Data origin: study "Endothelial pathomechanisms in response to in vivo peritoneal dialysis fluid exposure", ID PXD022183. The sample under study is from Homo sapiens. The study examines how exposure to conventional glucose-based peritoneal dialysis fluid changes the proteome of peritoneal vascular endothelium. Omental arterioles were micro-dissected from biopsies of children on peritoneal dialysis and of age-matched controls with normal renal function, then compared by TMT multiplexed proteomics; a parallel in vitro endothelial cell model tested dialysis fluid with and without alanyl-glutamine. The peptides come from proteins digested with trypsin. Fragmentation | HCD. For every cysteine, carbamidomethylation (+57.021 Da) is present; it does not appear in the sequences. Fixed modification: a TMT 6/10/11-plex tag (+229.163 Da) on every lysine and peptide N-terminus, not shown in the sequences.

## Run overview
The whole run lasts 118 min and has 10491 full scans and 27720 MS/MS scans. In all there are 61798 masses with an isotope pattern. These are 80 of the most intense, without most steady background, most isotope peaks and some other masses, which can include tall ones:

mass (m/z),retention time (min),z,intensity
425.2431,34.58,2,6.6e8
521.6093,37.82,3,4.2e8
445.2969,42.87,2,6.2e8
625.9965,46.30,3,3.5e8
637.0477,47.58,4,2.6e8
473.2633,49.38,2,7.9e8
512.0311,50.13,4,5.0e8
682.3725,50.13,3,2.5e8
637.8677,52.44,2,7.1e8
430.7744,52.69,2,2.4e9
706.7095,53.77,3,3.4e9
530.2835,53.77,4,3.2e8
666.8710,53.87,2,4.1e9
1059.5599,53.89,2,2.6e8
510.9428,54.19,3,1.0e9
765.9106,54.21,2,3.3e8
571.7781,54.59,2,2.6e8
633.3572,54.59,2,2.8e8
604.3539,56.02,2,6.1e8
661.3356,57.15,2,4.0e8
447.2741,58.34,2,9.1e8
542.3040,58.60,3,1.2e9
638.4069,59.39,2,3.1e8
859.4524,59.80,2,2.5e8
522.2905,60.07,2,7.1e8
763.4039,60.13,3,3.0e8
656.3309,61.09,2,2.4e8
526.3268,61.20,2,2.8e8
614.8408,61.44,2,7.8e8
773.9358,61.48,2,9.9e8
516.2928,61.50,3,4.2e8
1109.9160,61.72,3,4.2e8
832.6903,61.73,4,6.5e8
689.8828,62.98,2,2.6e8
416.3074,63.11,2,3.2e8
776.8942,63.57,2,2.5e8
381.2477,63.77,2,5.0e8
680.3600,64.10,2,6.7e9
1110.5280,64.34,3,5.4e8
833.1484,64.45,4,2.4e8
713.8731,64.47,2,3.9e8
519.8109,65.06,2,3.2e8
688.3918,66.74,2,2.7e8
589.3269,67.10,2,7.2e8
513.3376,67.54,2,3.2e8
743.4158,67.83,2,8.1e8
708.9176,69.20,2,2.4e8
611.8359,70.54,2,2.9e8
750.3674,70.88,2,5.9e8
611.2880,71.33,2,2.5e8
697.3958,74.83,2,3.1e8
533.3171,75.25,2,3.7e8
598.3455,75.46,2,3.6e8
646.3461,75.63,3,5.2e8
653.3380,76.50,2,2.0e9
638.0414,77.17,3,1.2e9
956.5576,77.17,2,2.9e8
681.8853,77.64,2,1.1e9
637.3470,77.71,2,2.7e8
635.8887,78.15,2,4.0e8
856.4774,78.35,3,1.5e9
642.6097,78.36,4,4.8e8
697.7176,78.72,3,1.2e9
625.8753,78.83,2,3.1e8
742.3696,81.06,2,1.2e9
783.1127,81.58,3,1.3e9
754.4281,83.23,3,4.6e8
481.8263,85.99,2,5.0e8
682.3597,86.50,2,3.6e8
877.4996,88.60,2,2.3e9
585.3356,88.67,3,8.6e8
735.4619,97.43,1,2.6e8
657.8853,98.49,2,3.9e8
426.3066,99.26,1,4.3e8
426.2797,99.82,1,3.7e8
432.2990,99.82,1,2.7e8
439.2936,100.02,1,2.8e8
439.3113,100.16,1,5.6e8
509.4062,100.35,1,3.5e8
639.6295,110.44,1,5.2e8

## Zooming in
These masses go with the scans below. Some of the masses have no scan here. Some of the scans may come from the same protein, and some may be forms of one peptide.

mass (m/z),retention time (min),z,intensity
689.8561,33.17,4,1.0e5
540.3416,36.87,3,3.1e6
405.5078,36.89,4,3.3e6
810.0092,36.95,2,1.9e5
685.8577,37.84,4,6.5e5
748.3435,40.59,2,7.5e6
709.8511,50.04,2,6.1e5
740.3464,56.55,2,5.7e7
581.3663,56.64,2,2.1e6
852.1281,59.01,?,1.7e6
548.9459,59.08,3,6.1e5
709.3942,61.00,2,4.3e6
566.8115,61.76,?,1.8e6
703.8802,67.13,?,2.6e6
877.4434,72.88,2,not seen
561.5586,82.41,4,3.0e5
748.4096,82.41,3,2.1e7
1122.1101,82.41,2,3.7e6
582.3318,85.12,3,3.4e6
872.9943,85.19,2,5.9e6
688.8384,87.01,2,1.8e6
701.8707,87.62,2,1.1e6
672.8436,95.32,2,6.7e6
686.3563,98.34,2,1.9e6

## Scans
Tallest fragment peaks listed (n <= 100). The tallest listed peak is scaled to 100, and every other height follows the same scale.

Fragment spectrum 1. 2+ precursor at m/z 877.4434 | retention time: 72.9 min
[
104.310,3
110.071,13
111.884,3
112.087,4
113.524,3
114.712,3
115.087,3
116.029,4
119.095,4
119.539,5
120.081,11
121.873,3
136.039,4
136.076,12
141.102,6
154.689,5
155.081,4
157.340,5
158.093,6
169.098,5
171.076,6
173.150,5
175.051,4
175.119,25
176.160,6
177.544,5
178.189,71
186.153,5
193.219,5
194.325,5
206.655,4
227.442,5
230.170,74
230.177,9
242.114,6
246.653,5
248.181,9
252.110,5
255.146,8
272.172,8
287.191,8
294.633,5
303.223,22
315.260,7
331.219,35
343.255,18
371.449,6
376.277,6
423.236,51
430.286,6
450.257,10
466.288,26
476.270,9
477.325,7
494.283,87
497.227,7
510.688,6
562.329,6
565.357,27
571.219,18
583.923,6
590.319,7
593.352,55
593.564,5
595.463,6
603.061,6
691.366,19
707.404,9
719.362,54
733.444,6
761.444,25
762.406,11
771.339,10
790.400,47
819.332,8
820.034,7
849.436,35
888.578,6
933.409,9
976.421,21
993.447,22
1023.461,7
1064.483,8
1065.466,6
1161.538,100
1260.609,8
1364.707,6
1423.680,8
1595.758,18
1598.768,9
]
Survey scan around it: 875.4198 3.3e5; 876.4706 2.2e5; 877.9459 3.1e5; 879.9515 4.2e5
What each peak is:
ion	m/z
y1	175.12
y3	423.24
y8	993.45
y8²⁺	497.23
y9	1064.48
y10	1161.54
y11	1260.61
y12	1423.68
b1	331.22
b2	494.28
b3	593.35
b5	761.44
y1-NH3	158.09
y8-NH3	976.42
b2-H2O	476.27
a1	303.22
a2	466.29
a3	565.36
a5	733.44
internal-PA-CO	141.10
internal-PA	169.10
internal-PPCTD	571.22
imm R-NH3	112.09
imm F	120.08
imm Y	136.08
tag ion	230.17
Proposed peptide: TYVPAPPCTDFTR
Confidence in the match: 99%
Other contenders: n/a
From: N-acetylmuramoyl-L-alanine amidase (PGLYRP2, Q96PD5)

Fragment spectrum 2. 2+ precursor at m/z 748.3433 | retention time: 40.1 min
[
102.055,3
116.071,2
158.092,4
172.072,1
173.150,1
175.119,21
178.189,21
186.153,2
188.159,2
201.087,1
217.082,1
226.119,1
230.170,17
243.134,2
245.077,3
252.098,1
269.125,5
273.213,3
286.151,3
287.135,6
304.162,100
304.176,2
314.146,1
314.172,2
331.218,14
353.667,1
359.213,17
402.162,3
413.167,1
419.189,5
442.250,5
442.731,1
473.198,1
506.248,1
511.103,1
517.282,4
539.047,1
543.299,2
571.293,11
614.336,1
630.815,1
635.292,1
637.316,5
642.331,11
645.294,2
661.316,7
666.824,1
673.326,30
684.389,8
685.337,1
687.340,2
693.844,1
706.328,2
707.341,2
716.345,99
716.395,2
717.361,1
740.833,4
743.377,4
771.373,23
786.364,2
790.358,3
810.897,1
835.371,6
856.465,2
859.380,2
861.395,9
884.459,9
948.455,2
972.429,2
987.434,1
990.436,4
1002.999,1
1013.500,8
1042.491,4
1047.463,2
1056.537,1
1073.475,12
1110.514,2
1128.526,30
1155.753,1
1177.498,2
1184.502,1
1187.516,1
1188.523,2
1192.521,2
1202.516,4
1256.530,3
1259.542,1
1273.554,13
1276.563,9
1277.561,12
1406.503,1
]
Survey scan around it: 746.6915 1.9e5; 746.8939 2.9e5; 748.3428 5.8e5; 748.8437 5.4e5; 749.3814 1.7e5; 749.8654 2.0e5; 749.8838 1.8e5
What each peak is:
ion	m/z
y1	175.12
y2	304.16
y3	419.19
y5	661.32
y6	790.36
y7	861.40
y8	990.44
b1	359.21
b2	506.25
b3	635.29
b4	706.33
b5	835.37
b6	948.46
b8	1192.52
y1-NH3	158.09
y2-H2O	286.15
y2-NH3	287.14
y3-NH3	402.16
y8-H2O	972.43
y9-CH4SO	1073.48
b2-CH4SO	442.25
b3-CH4SO	571.29
b4-CH4SO	642.33
b5-CH4SO	771.37
b6-CH4SO	884.46
b7-CH4SO	1013.50
b8-CH4SO	1128.53
a1	331.22
prec-CH4SO²⁺	716.35
internal-AEL	314.17
imm E	102.06
tag ion	230.17
Proposed peptide: EM(ox)EAELEDER
Confidence in the match: 99%
Other contenders: n/a
From: Myosin-9 (MYH9, P35579)

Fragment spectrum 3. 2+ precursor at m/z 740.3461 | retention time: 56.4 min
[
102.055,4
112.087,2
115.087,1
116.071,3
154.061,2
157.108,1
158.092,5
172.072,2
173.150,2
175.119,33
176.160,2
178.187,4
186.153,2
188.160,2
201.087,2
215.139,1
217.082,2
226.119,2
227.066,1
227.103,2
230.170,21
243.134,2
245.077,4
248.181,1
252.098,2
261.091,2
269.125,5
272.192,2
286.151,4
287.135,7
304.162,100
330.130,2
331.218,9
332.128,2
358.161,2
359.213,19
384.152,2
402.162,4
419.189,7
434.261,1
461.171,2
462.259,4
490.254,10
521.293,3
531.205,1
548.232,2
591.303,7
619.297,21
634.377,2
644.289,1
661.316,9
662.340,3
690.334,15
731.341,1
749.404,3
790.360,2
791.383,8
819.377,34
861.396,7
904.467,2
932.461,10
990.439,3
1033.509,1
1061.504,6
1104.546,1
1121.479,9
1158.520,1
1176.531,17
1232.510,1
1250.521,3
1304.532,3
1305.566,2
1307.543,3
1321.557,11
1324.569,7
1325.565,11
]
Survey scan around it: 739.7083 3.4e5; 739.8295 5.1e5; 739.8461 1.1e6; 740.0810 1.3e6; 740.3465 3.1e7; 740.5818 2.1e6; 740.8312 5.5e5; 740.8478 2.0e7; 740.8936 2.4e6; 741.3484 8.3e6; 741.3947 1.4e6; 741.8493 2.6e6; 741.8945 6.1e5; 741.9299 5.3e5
Against scan 2, the neutral mass is about 15.99 Da lighter. Recurring here: that scan's b1, y1, y2, y3, y5, y6, y7 and y8. Moved by the same mass: that scan's b2 to 490.25, b3 to 619.30, b4 to 690.33, b5 to 819.38, b6 to 932.46.
What each peak is:
ion	m/z
y1	175.12
y2	304.16
y3	419.19
y4	548.23
y5	661.32
y6	790.36
y7	861.40
y8	990.44
y9	1121.48
b1	359.21
b2	490.25
b3	619.30
b4	690.33
b5	819.38
b6	932.46
b7	1061.50
b8	1176.53
b9	1305.57
y1-H2O	157.11
y1-NH3	158.09
y2-H2O	286.15
y2-NH3	287.14
y3-NH3	402.16
y4-NH3	531.21
y5-NH3	644.29
b8-H2O	1158.52
a1	331.22
a2	462.26
a3	591.30
a4	662.34
a5	791.38
a6	904.47
a7	1033.51
prec-H2O²⁺	731.34
internal-EA	201.09
internal-EL-CO	215.14
internal-ED-CO	217.08
internal-ED-H2O	227.07
internal-EL	243.13
internal-ED	245.08
internal-ME	261.09
internal-EAE	330.13
internal-MEA	332.13
internal-LED	358.16
internal-MEAE	461.17
imm E	102.06
imm R-NH3	112.09
tag ion	230.17
Proposed peptide: EMEAELEDER
Confidence in the match: 99%
Other contenders: n/a
From: Myosin-9 (MYH9, P35579)

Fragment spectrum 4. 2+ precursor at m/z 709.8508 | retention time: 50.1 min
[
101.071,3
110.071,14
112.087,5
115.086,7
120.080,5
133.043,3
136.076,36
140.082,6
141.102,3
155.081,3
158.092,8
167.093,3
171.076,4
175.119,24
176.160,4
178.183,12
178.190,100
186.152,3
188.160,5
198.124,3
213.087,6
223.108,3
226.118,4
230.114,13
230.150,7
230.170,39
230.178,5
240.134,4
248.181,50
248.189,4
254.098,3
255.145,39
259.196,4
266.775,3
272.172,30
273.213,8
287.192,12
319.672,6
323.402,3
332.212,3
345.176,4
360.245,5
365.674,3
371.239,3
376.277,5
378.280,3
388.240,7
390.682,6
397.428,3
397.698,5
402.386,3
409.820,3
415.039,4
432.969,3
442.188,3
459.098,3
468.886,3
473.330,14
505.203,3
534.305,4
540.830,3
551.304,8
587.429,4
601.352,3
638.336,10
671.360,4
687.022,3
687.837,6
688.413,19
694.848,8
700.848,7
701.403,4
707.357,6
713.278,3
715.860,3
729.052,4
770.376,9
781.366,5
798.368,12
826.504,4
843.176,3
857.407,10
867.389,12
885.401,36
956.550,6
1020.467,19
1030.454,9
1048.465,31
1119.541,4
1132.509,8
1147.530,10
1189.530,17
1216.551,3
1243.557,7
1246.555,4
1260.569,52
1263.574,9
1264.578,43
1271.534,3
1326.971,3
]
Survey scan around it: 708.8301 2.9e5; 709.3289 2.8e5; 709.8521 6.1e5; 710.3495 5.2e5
What each peak is:
ion	m/z
y1	175.12
y2	272.17
y3	371.24
y4	534.31
y6	781.37
y9	1132.51
b1	287.19
b2	388.24
b3	551.30
b4	638.34
b5	798.37
b6	885.40
b7	1048.47
b8	1147.53
y1-NH3	158.09
y2-NH3	255.15
b6-H2O	867.39
b7-H2O	1030.45
a1	259.20
a2	360.25
a5	770.38
a6	857.41
a7	1020.47
a8	1119.54
prec-H2O²⁺	700.85
imm R-NH3	112.09
imm C(cam)	133.04
imm Y	136.08
tag ion	230.17
Proposed peptide: GTYSCSYVPR
Confidence in the match: 99%
Other contenders: n/a
From: Filamin-A (FLNA, P21333)

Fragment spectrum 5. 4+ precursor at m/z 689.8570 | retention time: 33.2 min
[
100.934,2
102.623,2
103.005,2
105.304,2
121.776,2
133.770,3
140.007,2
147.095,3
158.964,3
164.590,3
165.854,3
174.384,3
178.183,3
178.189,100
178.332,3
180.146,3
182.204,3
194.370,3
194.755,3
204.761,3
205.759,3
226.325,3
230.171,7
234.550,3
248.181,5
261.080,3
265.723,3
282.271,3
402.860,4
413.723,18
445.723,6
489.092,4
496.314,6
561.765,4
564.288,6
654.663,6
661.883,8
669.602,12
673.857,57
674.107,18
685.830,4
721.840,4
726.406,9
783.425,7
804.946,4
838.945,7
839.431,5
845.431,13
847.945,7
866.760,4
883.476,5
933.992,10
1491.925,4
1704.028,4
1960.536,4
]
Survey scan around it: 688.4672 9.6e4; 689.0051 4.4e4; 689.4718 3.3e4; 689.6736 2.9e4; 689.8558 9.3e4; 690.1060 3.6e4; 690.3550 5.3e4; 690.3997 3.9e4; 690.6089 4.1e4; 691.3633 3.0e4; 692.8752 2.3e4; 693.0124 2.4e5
What each peak is:
ion	m/z
y4²⁺	496.31
y7²⁺	661.88
y8²⁺	726.41
y9²⁺	783.43
y10²⁺	847.95
y12²⁺	933.99
b5²⁺	445.72
y10-H2O²⁺	838.95
y10-NH3²⁺	839.43
prec-CH4SO⁴⁺	673.86
tag ion	230.17
prec-CH4SO⁴⁺ M+1	674.11
Proposed peptide: RM(ox)QNDTAENETTEKEEK
Confidence in the match: 90%
Other contenders: n/a
From: Caldesmon (CALD1, Q05682)

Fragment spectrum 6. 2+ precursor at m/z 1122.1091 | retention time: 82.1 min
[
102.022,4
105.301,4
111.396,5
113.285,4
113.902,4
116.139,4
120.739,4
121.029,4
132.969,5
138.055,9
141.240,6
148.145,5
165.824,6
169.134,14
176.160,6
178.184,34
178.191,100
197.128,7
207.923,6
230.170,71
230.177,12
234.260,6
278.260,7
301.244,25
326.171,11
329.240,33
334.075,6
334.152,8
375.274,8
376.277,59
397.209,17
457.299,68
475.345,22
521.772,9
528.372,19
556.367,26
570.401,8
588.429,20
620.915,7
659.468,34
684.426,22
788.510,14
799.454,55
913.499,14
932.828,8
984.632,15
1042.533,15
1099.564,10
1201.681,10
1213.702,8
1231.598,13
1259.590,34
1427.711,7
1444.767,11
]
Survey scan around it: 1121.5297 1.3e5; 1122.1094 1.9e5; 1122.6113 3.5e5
What each peak is:
ion	m/z
y1	376.28
y2	475.35
y3	588.43
y4	659.47
y5	788.51
y7	984.63
y9	1201.68
y11	1444.77
b1	329.24
b2	457.30
b3	556.37
b4	684.43
b5	799.45
b6	913.50
b7	1042.53
b8	1099.56
b9	1259.59
a1	301.24
a3	528.37
a9	1231.60
internal-PV-CO	169.13
internal-PV	197.13
internal-PVE	326.17
internal-PVEA	397.21
tag ion	230.17
Proposed peptide: VQVQDNEGCPVEALVK
Confidence in the match: 99%
Other contenders: n/a
From: Filamin-A (FLNA, P21333)

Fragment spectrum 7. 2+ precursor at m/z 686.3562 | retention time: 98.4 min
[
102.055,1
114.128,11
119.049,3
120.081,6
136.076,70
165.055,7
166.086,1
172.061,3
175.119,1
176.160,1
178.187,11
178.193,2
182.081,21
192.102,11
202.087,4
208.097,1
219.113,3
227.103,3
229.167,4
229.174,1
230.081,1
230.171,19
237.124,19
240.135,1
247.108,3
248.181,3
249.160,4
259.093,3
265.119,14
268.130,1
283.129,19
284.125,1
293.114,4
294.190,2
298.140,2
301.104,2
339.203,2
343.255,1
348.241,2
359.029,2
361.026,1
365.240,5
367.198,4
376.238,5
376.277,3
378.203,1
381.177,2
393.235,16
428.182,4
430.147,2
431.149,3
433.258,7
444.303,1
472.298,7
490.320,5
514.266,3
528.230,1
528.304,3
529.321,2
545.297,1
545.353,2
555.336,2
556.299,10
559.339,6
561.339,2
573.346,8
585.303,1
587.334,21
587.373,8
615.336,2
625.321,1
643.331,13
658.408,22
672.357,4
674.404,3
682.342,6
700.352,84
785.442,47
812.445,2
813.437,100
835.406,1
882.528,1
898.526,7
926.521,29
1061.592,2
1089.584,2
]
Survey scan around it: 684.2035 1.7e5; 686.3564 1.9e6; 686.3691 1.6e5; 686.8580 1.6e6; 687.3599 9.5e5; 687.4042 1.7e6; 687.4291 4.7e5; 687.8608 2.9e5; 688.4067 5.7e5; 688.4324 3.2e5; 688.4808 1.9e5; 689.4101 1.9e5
What each peak is:
ion	m/z
y1	182.08
y2	283.13
y5	672.36
b1	393.24
b2	556.30
b3	643.33
b4	700.35
b5	813.44
b6	926.52
b7	1089.58
y2-H2O	265.12
y3-H2O	428.18
b3-H2O	625.32
b4-H2O	682.34
a1	365.24
a2	528.30
a3	615.34
a5	785.44
a6	898.53
a7	1061.59
internal-IYT	378.20
imm Y	136.08
tag ion	230.17
Proposed peptide: YYSGLIYTY
Confidence in the match: 99%
Other contenders: n/a
From: Myosin-9 (MYH9, P35579) (or a close relative)

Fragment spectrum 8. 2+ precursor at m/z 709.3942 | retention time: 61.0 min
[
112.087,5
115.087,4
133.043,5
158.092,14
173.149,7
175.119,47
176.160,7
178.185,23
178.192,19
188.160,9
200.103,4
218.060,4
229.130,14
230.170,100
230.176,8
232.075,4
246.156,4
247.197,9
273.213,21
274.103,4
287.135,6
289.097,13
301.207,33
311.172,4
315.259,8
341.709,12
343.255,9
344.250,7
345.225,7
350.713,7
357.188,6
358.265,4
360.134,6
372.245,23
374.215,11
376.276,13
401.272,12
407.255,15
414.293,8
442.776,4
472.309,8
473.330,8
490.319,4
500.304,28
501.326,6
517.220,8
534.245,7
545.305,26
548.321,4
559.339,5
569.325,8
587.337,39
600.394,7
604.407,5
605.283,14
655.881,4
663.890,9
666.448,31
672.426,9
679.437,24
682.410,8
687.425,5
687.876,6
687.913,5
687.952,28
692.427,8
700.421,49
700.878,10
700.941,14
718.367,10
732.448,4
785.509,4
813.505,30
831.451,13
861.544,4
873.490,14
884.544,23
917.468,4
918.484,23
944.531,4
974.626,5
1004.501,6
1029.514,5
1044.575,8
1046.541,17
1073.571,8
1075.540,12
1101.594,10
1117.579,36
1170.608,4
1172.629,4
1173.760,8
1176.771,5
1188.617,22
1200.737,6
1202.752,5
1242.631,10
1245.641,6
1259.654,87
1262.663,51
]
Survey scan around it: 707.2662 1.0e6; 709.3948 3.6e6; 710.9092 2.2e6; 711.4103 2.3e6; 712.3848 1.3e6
What each peak is:
ion	m/z
y1	175.12
y2	246.16
y3	345.23
y5	545.31
y9	917.47
y10	1004.50
y11	1075.54
b1	343.26
b2	414.29
b3	501.33
b4	600.39
b5	687.43
b7	873.49
b8	944.53
b9	1073.57
b10	1172.63
y1-NH3	158.09
y2-NH3	229.13
y7-H2O²⁺	357.19
a1	315.26
a3	473.33
prec-NH3²⁺	700.88
imm R-NH3	112.09
tag ion	230.17
Proposed peptide: LASVSADAEVAR
Confidence in the match: 99%
Other contenders: n/a
From: Microtubule-associated protein 2 (MAP2, P11137)

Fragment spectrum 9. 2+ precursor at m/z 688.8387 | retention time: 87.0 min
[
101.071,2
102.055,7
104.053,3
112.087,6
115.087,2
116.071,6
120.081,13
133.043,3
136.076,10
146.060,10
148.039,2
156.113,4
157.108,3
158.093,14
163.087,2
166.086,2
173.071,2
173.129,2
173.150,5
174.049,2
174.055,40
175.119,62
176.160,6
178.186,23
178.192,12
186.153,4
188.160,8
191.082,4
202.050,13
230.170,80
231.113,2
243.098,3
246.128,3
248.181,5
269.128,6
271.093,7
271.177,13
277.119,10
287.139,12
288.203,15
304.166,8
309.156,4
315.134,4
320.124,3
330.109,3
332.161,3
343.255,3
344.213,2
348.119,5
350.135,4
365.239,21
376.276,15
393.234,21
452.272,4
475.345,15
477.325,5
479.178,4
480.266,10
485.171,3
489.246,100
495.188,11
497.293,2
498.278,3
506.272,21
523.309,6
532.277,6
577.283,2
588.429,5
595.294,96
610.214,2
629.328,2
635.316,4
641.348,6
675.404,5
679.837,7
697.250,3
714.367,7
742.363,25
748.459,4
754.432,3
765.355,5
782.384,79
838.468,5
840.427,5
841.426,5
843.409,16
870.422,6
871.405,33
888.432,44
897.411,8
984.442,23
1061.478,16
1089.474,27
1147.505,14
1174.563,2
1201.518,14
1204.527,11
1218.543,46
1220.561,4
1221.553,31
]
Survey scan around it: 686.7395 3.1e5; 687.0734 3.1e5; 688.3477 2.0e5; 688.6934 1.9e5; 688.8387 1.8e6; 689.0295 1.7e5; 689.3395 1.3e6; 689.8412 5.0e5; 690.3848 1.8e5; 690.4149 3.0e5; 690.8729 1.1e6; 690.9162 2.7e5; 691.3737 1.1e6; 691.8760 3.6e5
What each peak is:
ion	m/z
y1	175.12
y2	288.20
y3	506.27
y4	635.32
y5	782.38
y6	897.41
y7	984.44
b1	393.23
b2	480.27
b3	595.29
b4	742.36
b5	871.41
b6	1089.47
y1-H2O	157.11
y1-NH3	158.09
y2-NH3	271.18
y3-NH3	489.25
y4-H2O²⁺	309.16
y5-NH3	765.36
b3-H2O	577.28
a1	365.24
a2	452.27
a4	714.37
a5	843.41
a6	1061.48
prec-H2O²⁺	679.84
internal-FE	277.12
internal-W(diox)L-CO	304.17
internal-EW(diox)-CO	320.12
internal-EW(diox)-H2O	330.11
internal-W(diox)L	332.16
internal-EW(diox)	348.12
internal-SDF	350.14
internal-SDFE	479.18
internal-FEW(diox)	495.19
internal-DFEW(diox)	610.21
imm E	102.06
imm R-NH3	112.09
imm F	120.08
imm Y	136.08
tag ion	230.17
Proposed peptide: YSDFEW(diox)LR
Confidence in the match: 90%
Other contenders: n/a
From: Sorting nexin-3 (SNX3, O60493)

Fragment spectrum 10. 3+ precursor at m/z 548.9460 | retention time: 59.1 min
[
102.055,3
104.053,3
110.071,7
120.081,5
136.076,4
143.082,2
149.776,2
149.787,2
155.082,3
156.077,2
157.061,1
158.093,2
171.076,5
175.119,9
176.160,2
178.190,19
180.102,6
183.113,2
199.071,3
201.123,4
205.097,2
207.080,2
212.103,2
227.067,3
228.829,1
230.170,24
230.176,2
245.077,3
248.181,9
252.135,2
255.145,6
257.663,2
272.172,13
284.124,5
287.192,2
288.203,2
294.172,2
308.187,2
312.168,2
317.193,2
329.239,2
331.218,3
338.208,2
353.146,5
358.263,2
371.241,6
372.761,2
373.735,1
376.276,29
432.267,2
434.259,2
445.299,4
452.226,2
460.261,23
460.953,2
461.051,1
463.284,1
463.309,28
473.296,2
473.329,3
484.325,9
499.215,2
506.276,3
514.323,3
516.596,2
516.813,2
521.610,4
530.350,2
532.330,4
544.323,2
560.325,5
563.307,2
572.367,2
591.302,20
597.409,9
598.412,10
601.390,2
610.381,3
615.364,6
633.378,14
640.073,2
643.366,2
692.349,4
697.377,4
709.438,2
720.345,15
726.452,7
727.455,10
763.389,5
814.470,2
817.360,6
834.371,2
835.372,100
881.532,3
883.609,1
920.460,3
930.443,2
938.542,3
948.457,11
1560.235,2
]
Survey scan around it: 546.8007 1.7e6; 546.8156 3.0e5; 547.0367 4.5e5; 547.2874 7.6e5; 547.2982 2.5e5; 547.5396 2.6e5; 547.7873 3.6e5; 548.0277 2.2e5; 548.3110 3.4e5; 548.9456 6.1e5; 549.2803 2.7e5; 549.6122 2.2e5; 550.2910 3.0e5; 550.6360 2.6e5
What each peak is:
ion	m/z
y1	376.28
y2	463.31
y4	697.38
b1	331.22
b2	460.26
b3	591.30
b4	720.35
b5	835.37
b6	948.46
y1-H2O	358.26
y2-H2O	445.30
y3-H2O	532.33
y4-CH4SO	633.38
b5-H2O	817.36
b6-H2O	930.44
a2	432.27
a3	563.31
a4	692.35
a6	920.46
internal-ED-H2O	227.07
internal-ED	245.08
imm E	102.06
imm M	104.05
tag ion	230.17
Proposed peptide: TEMEDLM(ox)SSK
Confidence in the match: 99%
Other contenders: n/a
From: Myosin-9 (MYH9, P35579)

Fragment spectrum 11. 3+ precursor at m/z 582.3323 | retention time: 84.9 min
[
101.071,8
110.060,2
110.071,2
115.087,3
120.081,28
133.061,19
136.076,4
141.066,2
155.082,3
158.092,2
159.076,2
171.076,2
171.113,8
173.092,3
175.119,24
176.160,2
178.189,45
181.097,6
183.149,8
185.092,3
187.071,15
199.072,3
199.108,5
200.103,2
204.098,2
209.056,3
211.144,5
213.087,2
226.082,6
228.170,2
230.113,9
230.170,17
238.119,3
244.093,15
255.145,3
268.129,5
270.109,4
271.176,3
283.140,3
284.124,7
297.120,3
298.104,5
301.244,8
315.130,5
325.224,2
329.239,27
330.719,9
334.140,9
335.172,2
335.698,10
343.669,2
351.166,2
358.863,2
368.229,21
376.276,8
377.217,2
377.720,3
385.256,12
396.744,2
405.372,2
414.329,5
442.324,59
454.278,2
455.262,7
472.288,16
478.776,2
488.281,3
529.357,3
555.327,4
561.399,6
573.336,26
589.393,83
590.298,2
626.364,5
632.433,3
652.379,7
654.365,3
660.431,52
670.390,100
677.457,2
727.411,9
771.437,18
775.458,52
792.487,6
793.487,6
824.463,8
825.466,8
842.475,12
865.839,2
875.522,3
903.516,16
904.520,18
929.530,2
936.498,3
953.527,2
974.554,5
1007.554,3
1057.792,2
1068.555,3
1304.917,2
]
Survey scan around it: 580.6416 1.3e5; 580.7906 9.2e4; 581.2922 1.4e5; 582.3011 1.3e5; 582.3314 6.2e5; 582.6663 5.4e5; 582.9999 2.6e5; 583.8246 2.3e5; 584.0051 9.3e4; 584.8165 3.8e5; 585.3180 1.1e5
What each peak is:
ion	m/z
y1	175.12
y3	385.26
y4	472.29
y5	573.34
y6	670.39
y6²⁺	335.70
y7	771.44
y8	842.48
b1	329.24
b2	442.32
b3	589.39
b4	660.43
b5	775.46
b6	903.52
b7	974.55
y1-NH3	158.09
y2-NH3	271.18
y3-NH3	368.23
y4-H2O	454.28
y4-NH3	455.26
y5-H2O	555.33
y6-H2O	652.38
y7-H2O²⁺	377.22
y8-H2O	824.46
a1	301.24
a2	414.33
a3	561.40
a4	632.43
a6	875.52
internal-AT-H2O	155.08
internal-AD-CO	159.08
internal-TP-CO	171.11
internal-AT	173.09
internal-TP-H2O	181.10
internal-PI-CO	183.15
internal-SP	185.09
internal-AD	187.07
internal-TP	199.11
internal-QA	200.10
internal-PI	211.14
internal-DQ	244.09
internal-ADQ	315.13
internal-FAD	334.14
imm Q	101.07
imm F	120.08
tag ion	230.17
Proposed peptide: VLFADQATPTSPIR
Confidence in the match: 99%
Other contenders: n/a
From: Filamin-A (FLNA, P21333)

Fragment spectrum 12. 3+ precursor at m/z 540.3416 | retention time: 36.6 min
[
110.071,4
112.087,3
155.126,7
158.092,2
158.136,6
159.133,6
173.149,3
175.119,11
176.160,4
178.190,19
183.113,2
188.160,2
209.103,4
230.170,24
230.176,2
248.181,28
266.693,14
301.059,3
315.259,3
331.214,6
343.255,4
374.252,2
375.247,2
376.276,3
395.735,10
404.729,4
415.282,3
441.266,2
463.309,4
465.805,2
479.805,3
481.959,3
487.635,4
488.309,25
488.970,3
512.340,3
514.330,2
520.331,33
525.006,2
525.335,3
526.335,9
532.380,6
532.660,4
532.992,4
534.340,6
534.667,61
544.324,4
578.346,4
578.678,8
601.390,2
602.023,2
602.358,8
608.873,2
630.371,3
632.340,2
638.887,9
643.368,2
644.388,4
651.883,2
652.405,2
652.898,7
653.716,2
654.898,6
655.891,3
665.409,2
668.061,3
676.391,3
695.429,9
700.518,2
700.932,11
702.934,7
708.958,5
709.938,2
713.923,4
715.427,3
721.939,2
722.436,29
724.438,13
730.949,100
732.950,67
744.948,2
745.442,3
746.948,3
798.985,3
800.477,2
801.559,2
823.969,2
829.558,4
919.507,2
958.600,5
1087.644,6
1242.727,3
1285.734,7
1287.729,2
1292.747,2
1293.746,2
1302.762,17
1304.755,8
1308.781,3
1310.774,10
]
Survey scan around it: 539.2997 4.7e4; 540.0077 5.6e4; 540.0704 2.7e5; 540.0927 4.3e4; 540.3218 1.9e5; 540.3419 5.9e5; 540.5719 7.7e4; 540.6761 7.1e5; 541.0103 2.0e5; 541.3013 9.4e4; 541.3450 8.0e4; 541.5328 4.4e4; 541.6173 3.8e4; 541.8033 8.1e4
What each peak is:
ion	m/z
y1	175.12
y2	532.38
y2²⁺	266.69
y3²⁺	331.21
y4²⁺	395.74
y5	919.51
y6²⁺	638.89
b1	343.26
b2	700.52
b3	829.56
b3²⁺	415.28
b4	958.60
b4²⁺	479.81
b5	1087.64
b5²⁺	544.32
y1-NH3	158.09
y3-NH3	644.39
y6-NH3²⁺	630.37
a1	315.26
a3	801.56
prec-H2O³⁺	534.34
prec-NH3³⁺	534.67
imm R-NH3	112.09
tag ion	230.17
Proposed peptide: IKEEEKR
Confidence in the match: 85%
Other contenders: LKEEEKR, 15%
From: Caldesmon (CALD1, Q05682) (or a close relative)

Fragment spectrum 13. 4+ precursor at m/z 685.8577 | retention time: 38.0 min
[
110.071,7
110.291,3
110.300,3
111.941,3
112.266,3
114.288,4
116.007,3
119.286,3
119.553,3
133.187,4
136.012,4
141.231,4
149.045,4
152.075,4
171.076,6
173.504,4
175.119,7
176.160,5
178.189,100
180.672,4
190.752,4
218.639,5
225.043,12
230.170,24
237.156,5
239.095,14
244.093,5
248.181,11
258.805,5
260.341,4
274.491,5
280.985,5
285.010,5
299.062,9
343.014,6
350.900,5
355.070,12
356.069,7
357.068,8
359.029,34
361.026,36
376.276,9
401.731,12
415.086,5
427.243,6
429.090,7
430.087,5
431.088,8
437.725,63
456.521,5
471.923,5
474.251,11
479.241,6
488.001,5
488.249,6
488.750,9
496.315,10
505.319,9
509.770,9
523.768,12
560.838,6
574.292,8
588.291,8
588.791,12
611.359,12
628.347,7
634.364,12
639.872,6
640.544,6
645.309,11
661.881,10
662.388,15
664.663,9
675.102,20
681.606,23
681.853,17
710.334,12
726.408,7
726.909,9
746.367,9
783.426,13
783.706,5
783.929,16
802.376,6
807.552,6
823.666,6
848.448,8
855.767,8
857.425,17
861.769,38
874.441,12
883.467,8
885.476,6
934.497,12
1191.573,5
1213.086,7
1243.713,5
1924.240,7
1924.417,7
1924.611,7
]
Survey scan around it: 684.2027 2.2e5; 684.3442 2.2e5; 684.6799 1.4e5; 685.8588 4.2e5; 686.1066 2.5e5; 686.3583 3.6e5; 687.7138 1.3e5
Compared with scan 5, this peptide measures about 16.00 Da lighter. The peaks in common include that scan's y4²⁺, y7²⁺, y8²⁺ and y9²⁺. Shifted by that mass, divided by the ion's charge: scan 5's b5²⁺ to 437.73.
What each peak is:
ion	m/z
y1	376.28
y2	505.32
y3	634.36
y4²⁺	496.32
y5²⁺	560.84
y6²⁺	611.36
y7²⁺	661.88
y8²⁺	726.41
y9²⁺	783.43
y11²⁺	883.47
b5	874.44
b5²⁺	437.73
b6²⁺	488.25
b7²⁺	523.77
b8²⁺	588.29
b9²⁺	645.31
b3-NH3	628.35
b5-NH3	857.43
b6-H2O²⁺	479.24
b12-NH3²⁺	802.38
prec-NH3⁴⁺	681.61
tag ion	230.17
y7²⁺ M+1	662.39
prec-NH3⁴⁺ M+1	681.85
y8²⁺ M+1	726.91
y9²⁺ M+1	783.93
Proposed peptide: RMQNDTAENETTEKEEK
Confidence in the match: 99%
Other contenders: n/a
From: Caldesmon (CALD1, Q05682)

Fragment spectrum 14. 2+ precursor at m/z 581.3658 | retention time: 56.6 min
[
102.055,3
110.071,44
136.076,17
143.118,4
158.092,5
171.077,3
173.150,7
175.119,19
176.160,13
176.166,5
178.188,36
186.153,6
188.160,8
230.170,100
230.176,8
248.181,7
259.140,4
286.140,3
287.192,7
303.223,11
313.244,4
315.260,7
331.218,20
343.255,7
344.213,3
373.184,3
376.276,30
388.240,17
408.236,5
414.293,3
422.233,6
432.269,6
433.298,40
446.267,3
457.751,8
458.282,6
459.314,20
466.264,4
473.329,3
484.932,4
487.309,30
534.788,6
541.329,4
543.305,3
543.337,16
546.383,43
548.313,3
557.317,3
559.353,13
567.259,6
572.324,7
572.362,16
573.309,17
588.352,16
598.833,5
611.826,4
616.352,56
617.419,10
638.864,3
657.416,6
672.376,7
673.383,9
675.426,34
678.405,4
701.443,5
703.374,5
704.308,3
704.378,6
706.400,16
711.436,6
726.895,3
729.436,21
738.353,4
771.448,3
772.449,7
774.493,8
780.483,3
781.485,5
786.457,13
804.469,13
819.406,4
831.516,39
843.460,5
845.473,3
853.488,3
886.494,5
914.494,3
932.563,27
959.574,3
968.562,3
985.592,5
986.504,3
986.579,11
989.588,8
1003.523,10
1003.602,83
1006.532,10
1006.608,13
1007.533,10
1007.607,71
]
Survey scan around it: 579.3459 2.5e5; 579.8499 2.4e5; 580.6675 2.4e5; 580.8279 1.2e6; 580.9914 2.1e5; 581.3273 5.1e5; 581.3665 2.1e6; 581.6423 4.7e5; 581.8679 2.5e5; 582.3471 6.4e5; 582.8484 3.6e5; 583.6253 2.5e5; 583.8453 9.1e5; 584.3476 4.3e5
What each peak is:
ion	m/z
y1	376.28
y2	433.30
y3	546.38
y4	675.43
y5	774.49
y6	831.52
b1	331.22
b2	388.24
b3	487.31
b4	616.35
b5	729.44
b6	786.46
y4-H2O	657.42
a1	303.22
a3	459.31
a4	588.35
a5	701.44
prec-H2O²⁺	572.36
internal-GVE	286.14
imm E	102.06
tag ion	230.17
Proposed peptide: TGVELGK
Confidence in the match: 99%
Other contenders: n/a
From: Filamin-A (FLNA, P21333)

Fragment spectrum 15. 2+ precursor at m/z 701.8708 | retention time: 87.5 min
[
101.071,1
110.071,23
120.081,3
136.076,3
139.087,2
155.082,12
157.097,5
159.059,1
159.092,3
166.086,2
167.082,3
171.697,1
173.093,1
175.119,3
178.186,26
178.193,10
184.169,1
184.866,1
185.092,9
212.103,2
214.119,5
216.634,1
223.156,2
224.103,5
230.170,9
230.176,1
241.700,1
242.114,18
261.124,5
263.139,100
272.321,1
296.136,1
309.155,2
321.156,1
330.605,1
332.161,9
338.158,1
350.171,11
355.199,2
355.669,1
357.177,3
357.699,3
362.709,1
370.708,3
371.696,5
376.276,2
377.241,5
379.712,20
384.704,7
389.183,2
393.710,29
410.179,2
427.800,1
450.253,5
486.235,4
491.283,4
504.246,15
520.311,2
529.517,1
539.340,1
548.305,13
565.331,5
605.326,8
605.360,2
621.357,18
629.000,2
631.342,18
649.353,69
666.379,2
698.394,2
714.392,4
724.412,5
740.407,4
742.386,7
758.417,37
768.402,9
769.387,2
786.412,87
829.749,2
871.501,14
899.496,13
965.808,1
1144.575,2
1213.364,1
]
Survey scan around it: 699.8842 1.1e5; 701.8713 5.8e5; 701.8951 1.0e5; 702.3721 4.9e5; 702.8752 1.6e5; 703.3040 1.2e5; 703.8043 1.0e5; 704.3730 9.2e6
What each peak is:
ion	m/z
y1	166.09
y2	263.14
y3	350.17
y5	504.25
b1	377.24
b2	491.28
b3	548.31
b4	649.35
b5	786.41
b5²⁺	393.71
b6	899.50
b6²⁺	450.25
y3-H2O	332.16
y4-H2O	389.18
y5-H2O	486.24
b4-H2O	631.34
b5-H2O	768.40
b5-NH3	769.39
b5-H2O²⁺	384.70
a3	520.31
a4	621.36
a5	758.42
a6	871.50
internal-PG	155.08
internal-SP-CO	157.10
internal-SP-H2O	167.08
internal-SP	185.09
internal-PGS-H2O	224.10
internal-PGS	242.11
internal-GTH	296.14
internal-IPGS	355.20
internal-NGTH	410.18
imm H	110.07
imm F	120.08
tag ion	230.17
Proposed peptide: FNGTHIPGSPF
Confidence in the match: 99%
Other contenders: n/a
From: Filamin-A (FLNA, P21333)

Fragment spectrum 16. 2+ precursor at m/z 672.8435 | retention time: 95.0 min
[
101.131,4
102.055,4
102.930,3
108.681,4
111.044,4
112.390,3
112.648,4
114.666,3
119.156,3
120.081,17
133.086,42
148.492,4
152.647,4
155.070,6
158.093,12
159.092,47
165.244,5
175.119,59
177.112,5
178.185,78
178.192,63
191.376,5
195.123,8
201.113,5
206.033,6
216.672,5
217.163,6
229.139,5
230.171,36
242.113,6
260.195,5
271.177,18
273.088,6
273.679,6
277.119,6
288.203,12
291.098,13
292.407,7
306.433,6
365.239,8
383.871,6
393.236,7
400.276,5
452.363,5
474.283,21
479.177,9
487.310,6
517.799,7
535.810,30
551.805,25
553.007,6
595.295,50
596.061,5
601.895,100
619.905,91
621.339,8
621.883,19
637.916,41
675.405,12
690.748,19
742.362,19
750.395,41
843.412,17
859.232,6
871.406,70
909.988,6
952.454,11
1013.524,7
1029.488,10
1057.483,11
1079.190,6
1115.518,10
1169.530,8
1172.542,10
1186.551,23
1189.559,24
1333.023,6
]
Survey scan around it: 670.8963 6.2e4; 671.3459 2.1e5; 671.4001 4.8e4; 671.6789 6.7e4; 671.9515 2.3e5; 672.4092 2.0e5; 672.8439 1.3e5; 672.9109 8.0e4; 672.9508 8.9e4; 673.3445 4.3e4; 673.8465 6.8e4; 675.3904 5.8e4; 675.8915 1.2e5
Against scan 9, this peptide measures about 31.99 Da lighter. Recurring here: that scan's b1, b3, b4, b5, y1 and y2. Shifted by that mass: that scan's b6 to 1057.48, y3 to 474.28, y5 to 750.40, y7 to 952.45.
What each peak is:
ion	m/z
y1	175.12
y2	288.20
y3	474.28
y5	750.40
y7	952.45
b1	393.24
b3	595.30
b4	742.36
b5	871.41
b6	1057.48
y1-NH3	158.09
y2-NH3	271.18
a1	365.24
a5	843.41
a6	1029.49
internal-SDFE	479.18
imm E	102.06
imm F	120.08
imm W	159.09
tag ion	230.17
Proposed peptide: YSDFEWLR
Confidence in the match: 99%
Other contenders: n/a
From: Sorting nexin-3 (SNX3, O60493)

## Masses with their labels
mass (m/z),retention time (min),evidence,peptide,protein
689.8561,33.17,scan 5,RM(ox)QNDTAENETTEKEEK,CALD1
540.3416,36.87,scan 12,IKEEEKR,CALD1 (or a close relative)
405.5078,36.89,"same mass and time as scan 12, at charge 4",IKEEEKR,CALD1 (or a close relative)
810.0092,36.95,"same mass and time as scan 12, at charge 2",IKEEEKR,CALD1 (or a close relative)
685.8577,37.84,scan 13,RMQNDTAENETTEKEEK,CALD1
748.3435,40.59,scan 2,EM(ox)EAELEDER,MYH9
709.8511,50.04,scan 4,GTYSCSYVPR,FLNA
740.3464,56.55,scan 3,EMEAELEDER,MYH9
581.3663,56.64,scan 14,TGVELGK,FLNA
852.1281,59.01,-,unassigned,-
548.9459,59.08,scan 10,TEMEDLM(ox)SSK,MYH9
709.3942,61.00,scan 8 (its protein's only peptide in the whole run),LASVSADAEVAR,MAP2 (rests on one peptide)
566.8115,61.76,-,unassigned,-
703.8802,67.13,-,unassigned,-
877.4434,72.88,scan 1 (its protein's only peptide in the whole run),TYVPAPPCTDFTR,PGLYRP2 (rests on one peptide)
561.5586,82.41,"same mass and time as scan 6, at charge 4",VQVQDNEGCPVEALVK,FLNA
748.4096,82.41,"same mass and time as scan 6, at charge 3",VQVQDNEGCPVEALVK,FLNA
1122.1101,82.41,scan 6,VQVQDNEGCPVEALVK,FLNA
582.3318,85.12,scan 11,VLFADQATPTSPIR,FLNA
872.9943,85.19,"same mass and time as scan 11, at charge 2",VLFADQATPTSPIR,FLNA
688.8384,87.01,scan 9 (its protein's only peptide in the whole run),YSDFEW(diox)LR,SNX3 (rests on one peptide)
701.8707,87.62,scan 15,FNGTHIPGSPF,FLNA
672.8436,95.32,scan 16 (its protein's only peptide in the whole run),YSDFEWLR,SNX3 (rests on one peptide)
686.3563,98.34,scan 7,YYSGLIYTY,MYH9 (or a close relative)

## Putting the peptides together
- Scans 2, 3, 7 and 10: 3 peptides of Myosin-9 (MYH9, P35579). These scans cover residues 105-113, 1504-1513 and 1593-1602 of its 1960 residues. 1 of the peptides could also come from a close relative.
- Scans 4, 6, 11, 14 and 15: 5 peptides of Filamin-A (FLNA, P21333). These scans cover residues 709-724, 729-738, 850-863, 885-891 and 2406-2416 of its 2647 residues.
- Scans 5, 12 and 13: 2 peptides of Caldesmon (CALD1, Q05682). These scans cover residues 136-152 and 331-337 of its 793 residues. 1 of the peptides could also come from a close relative.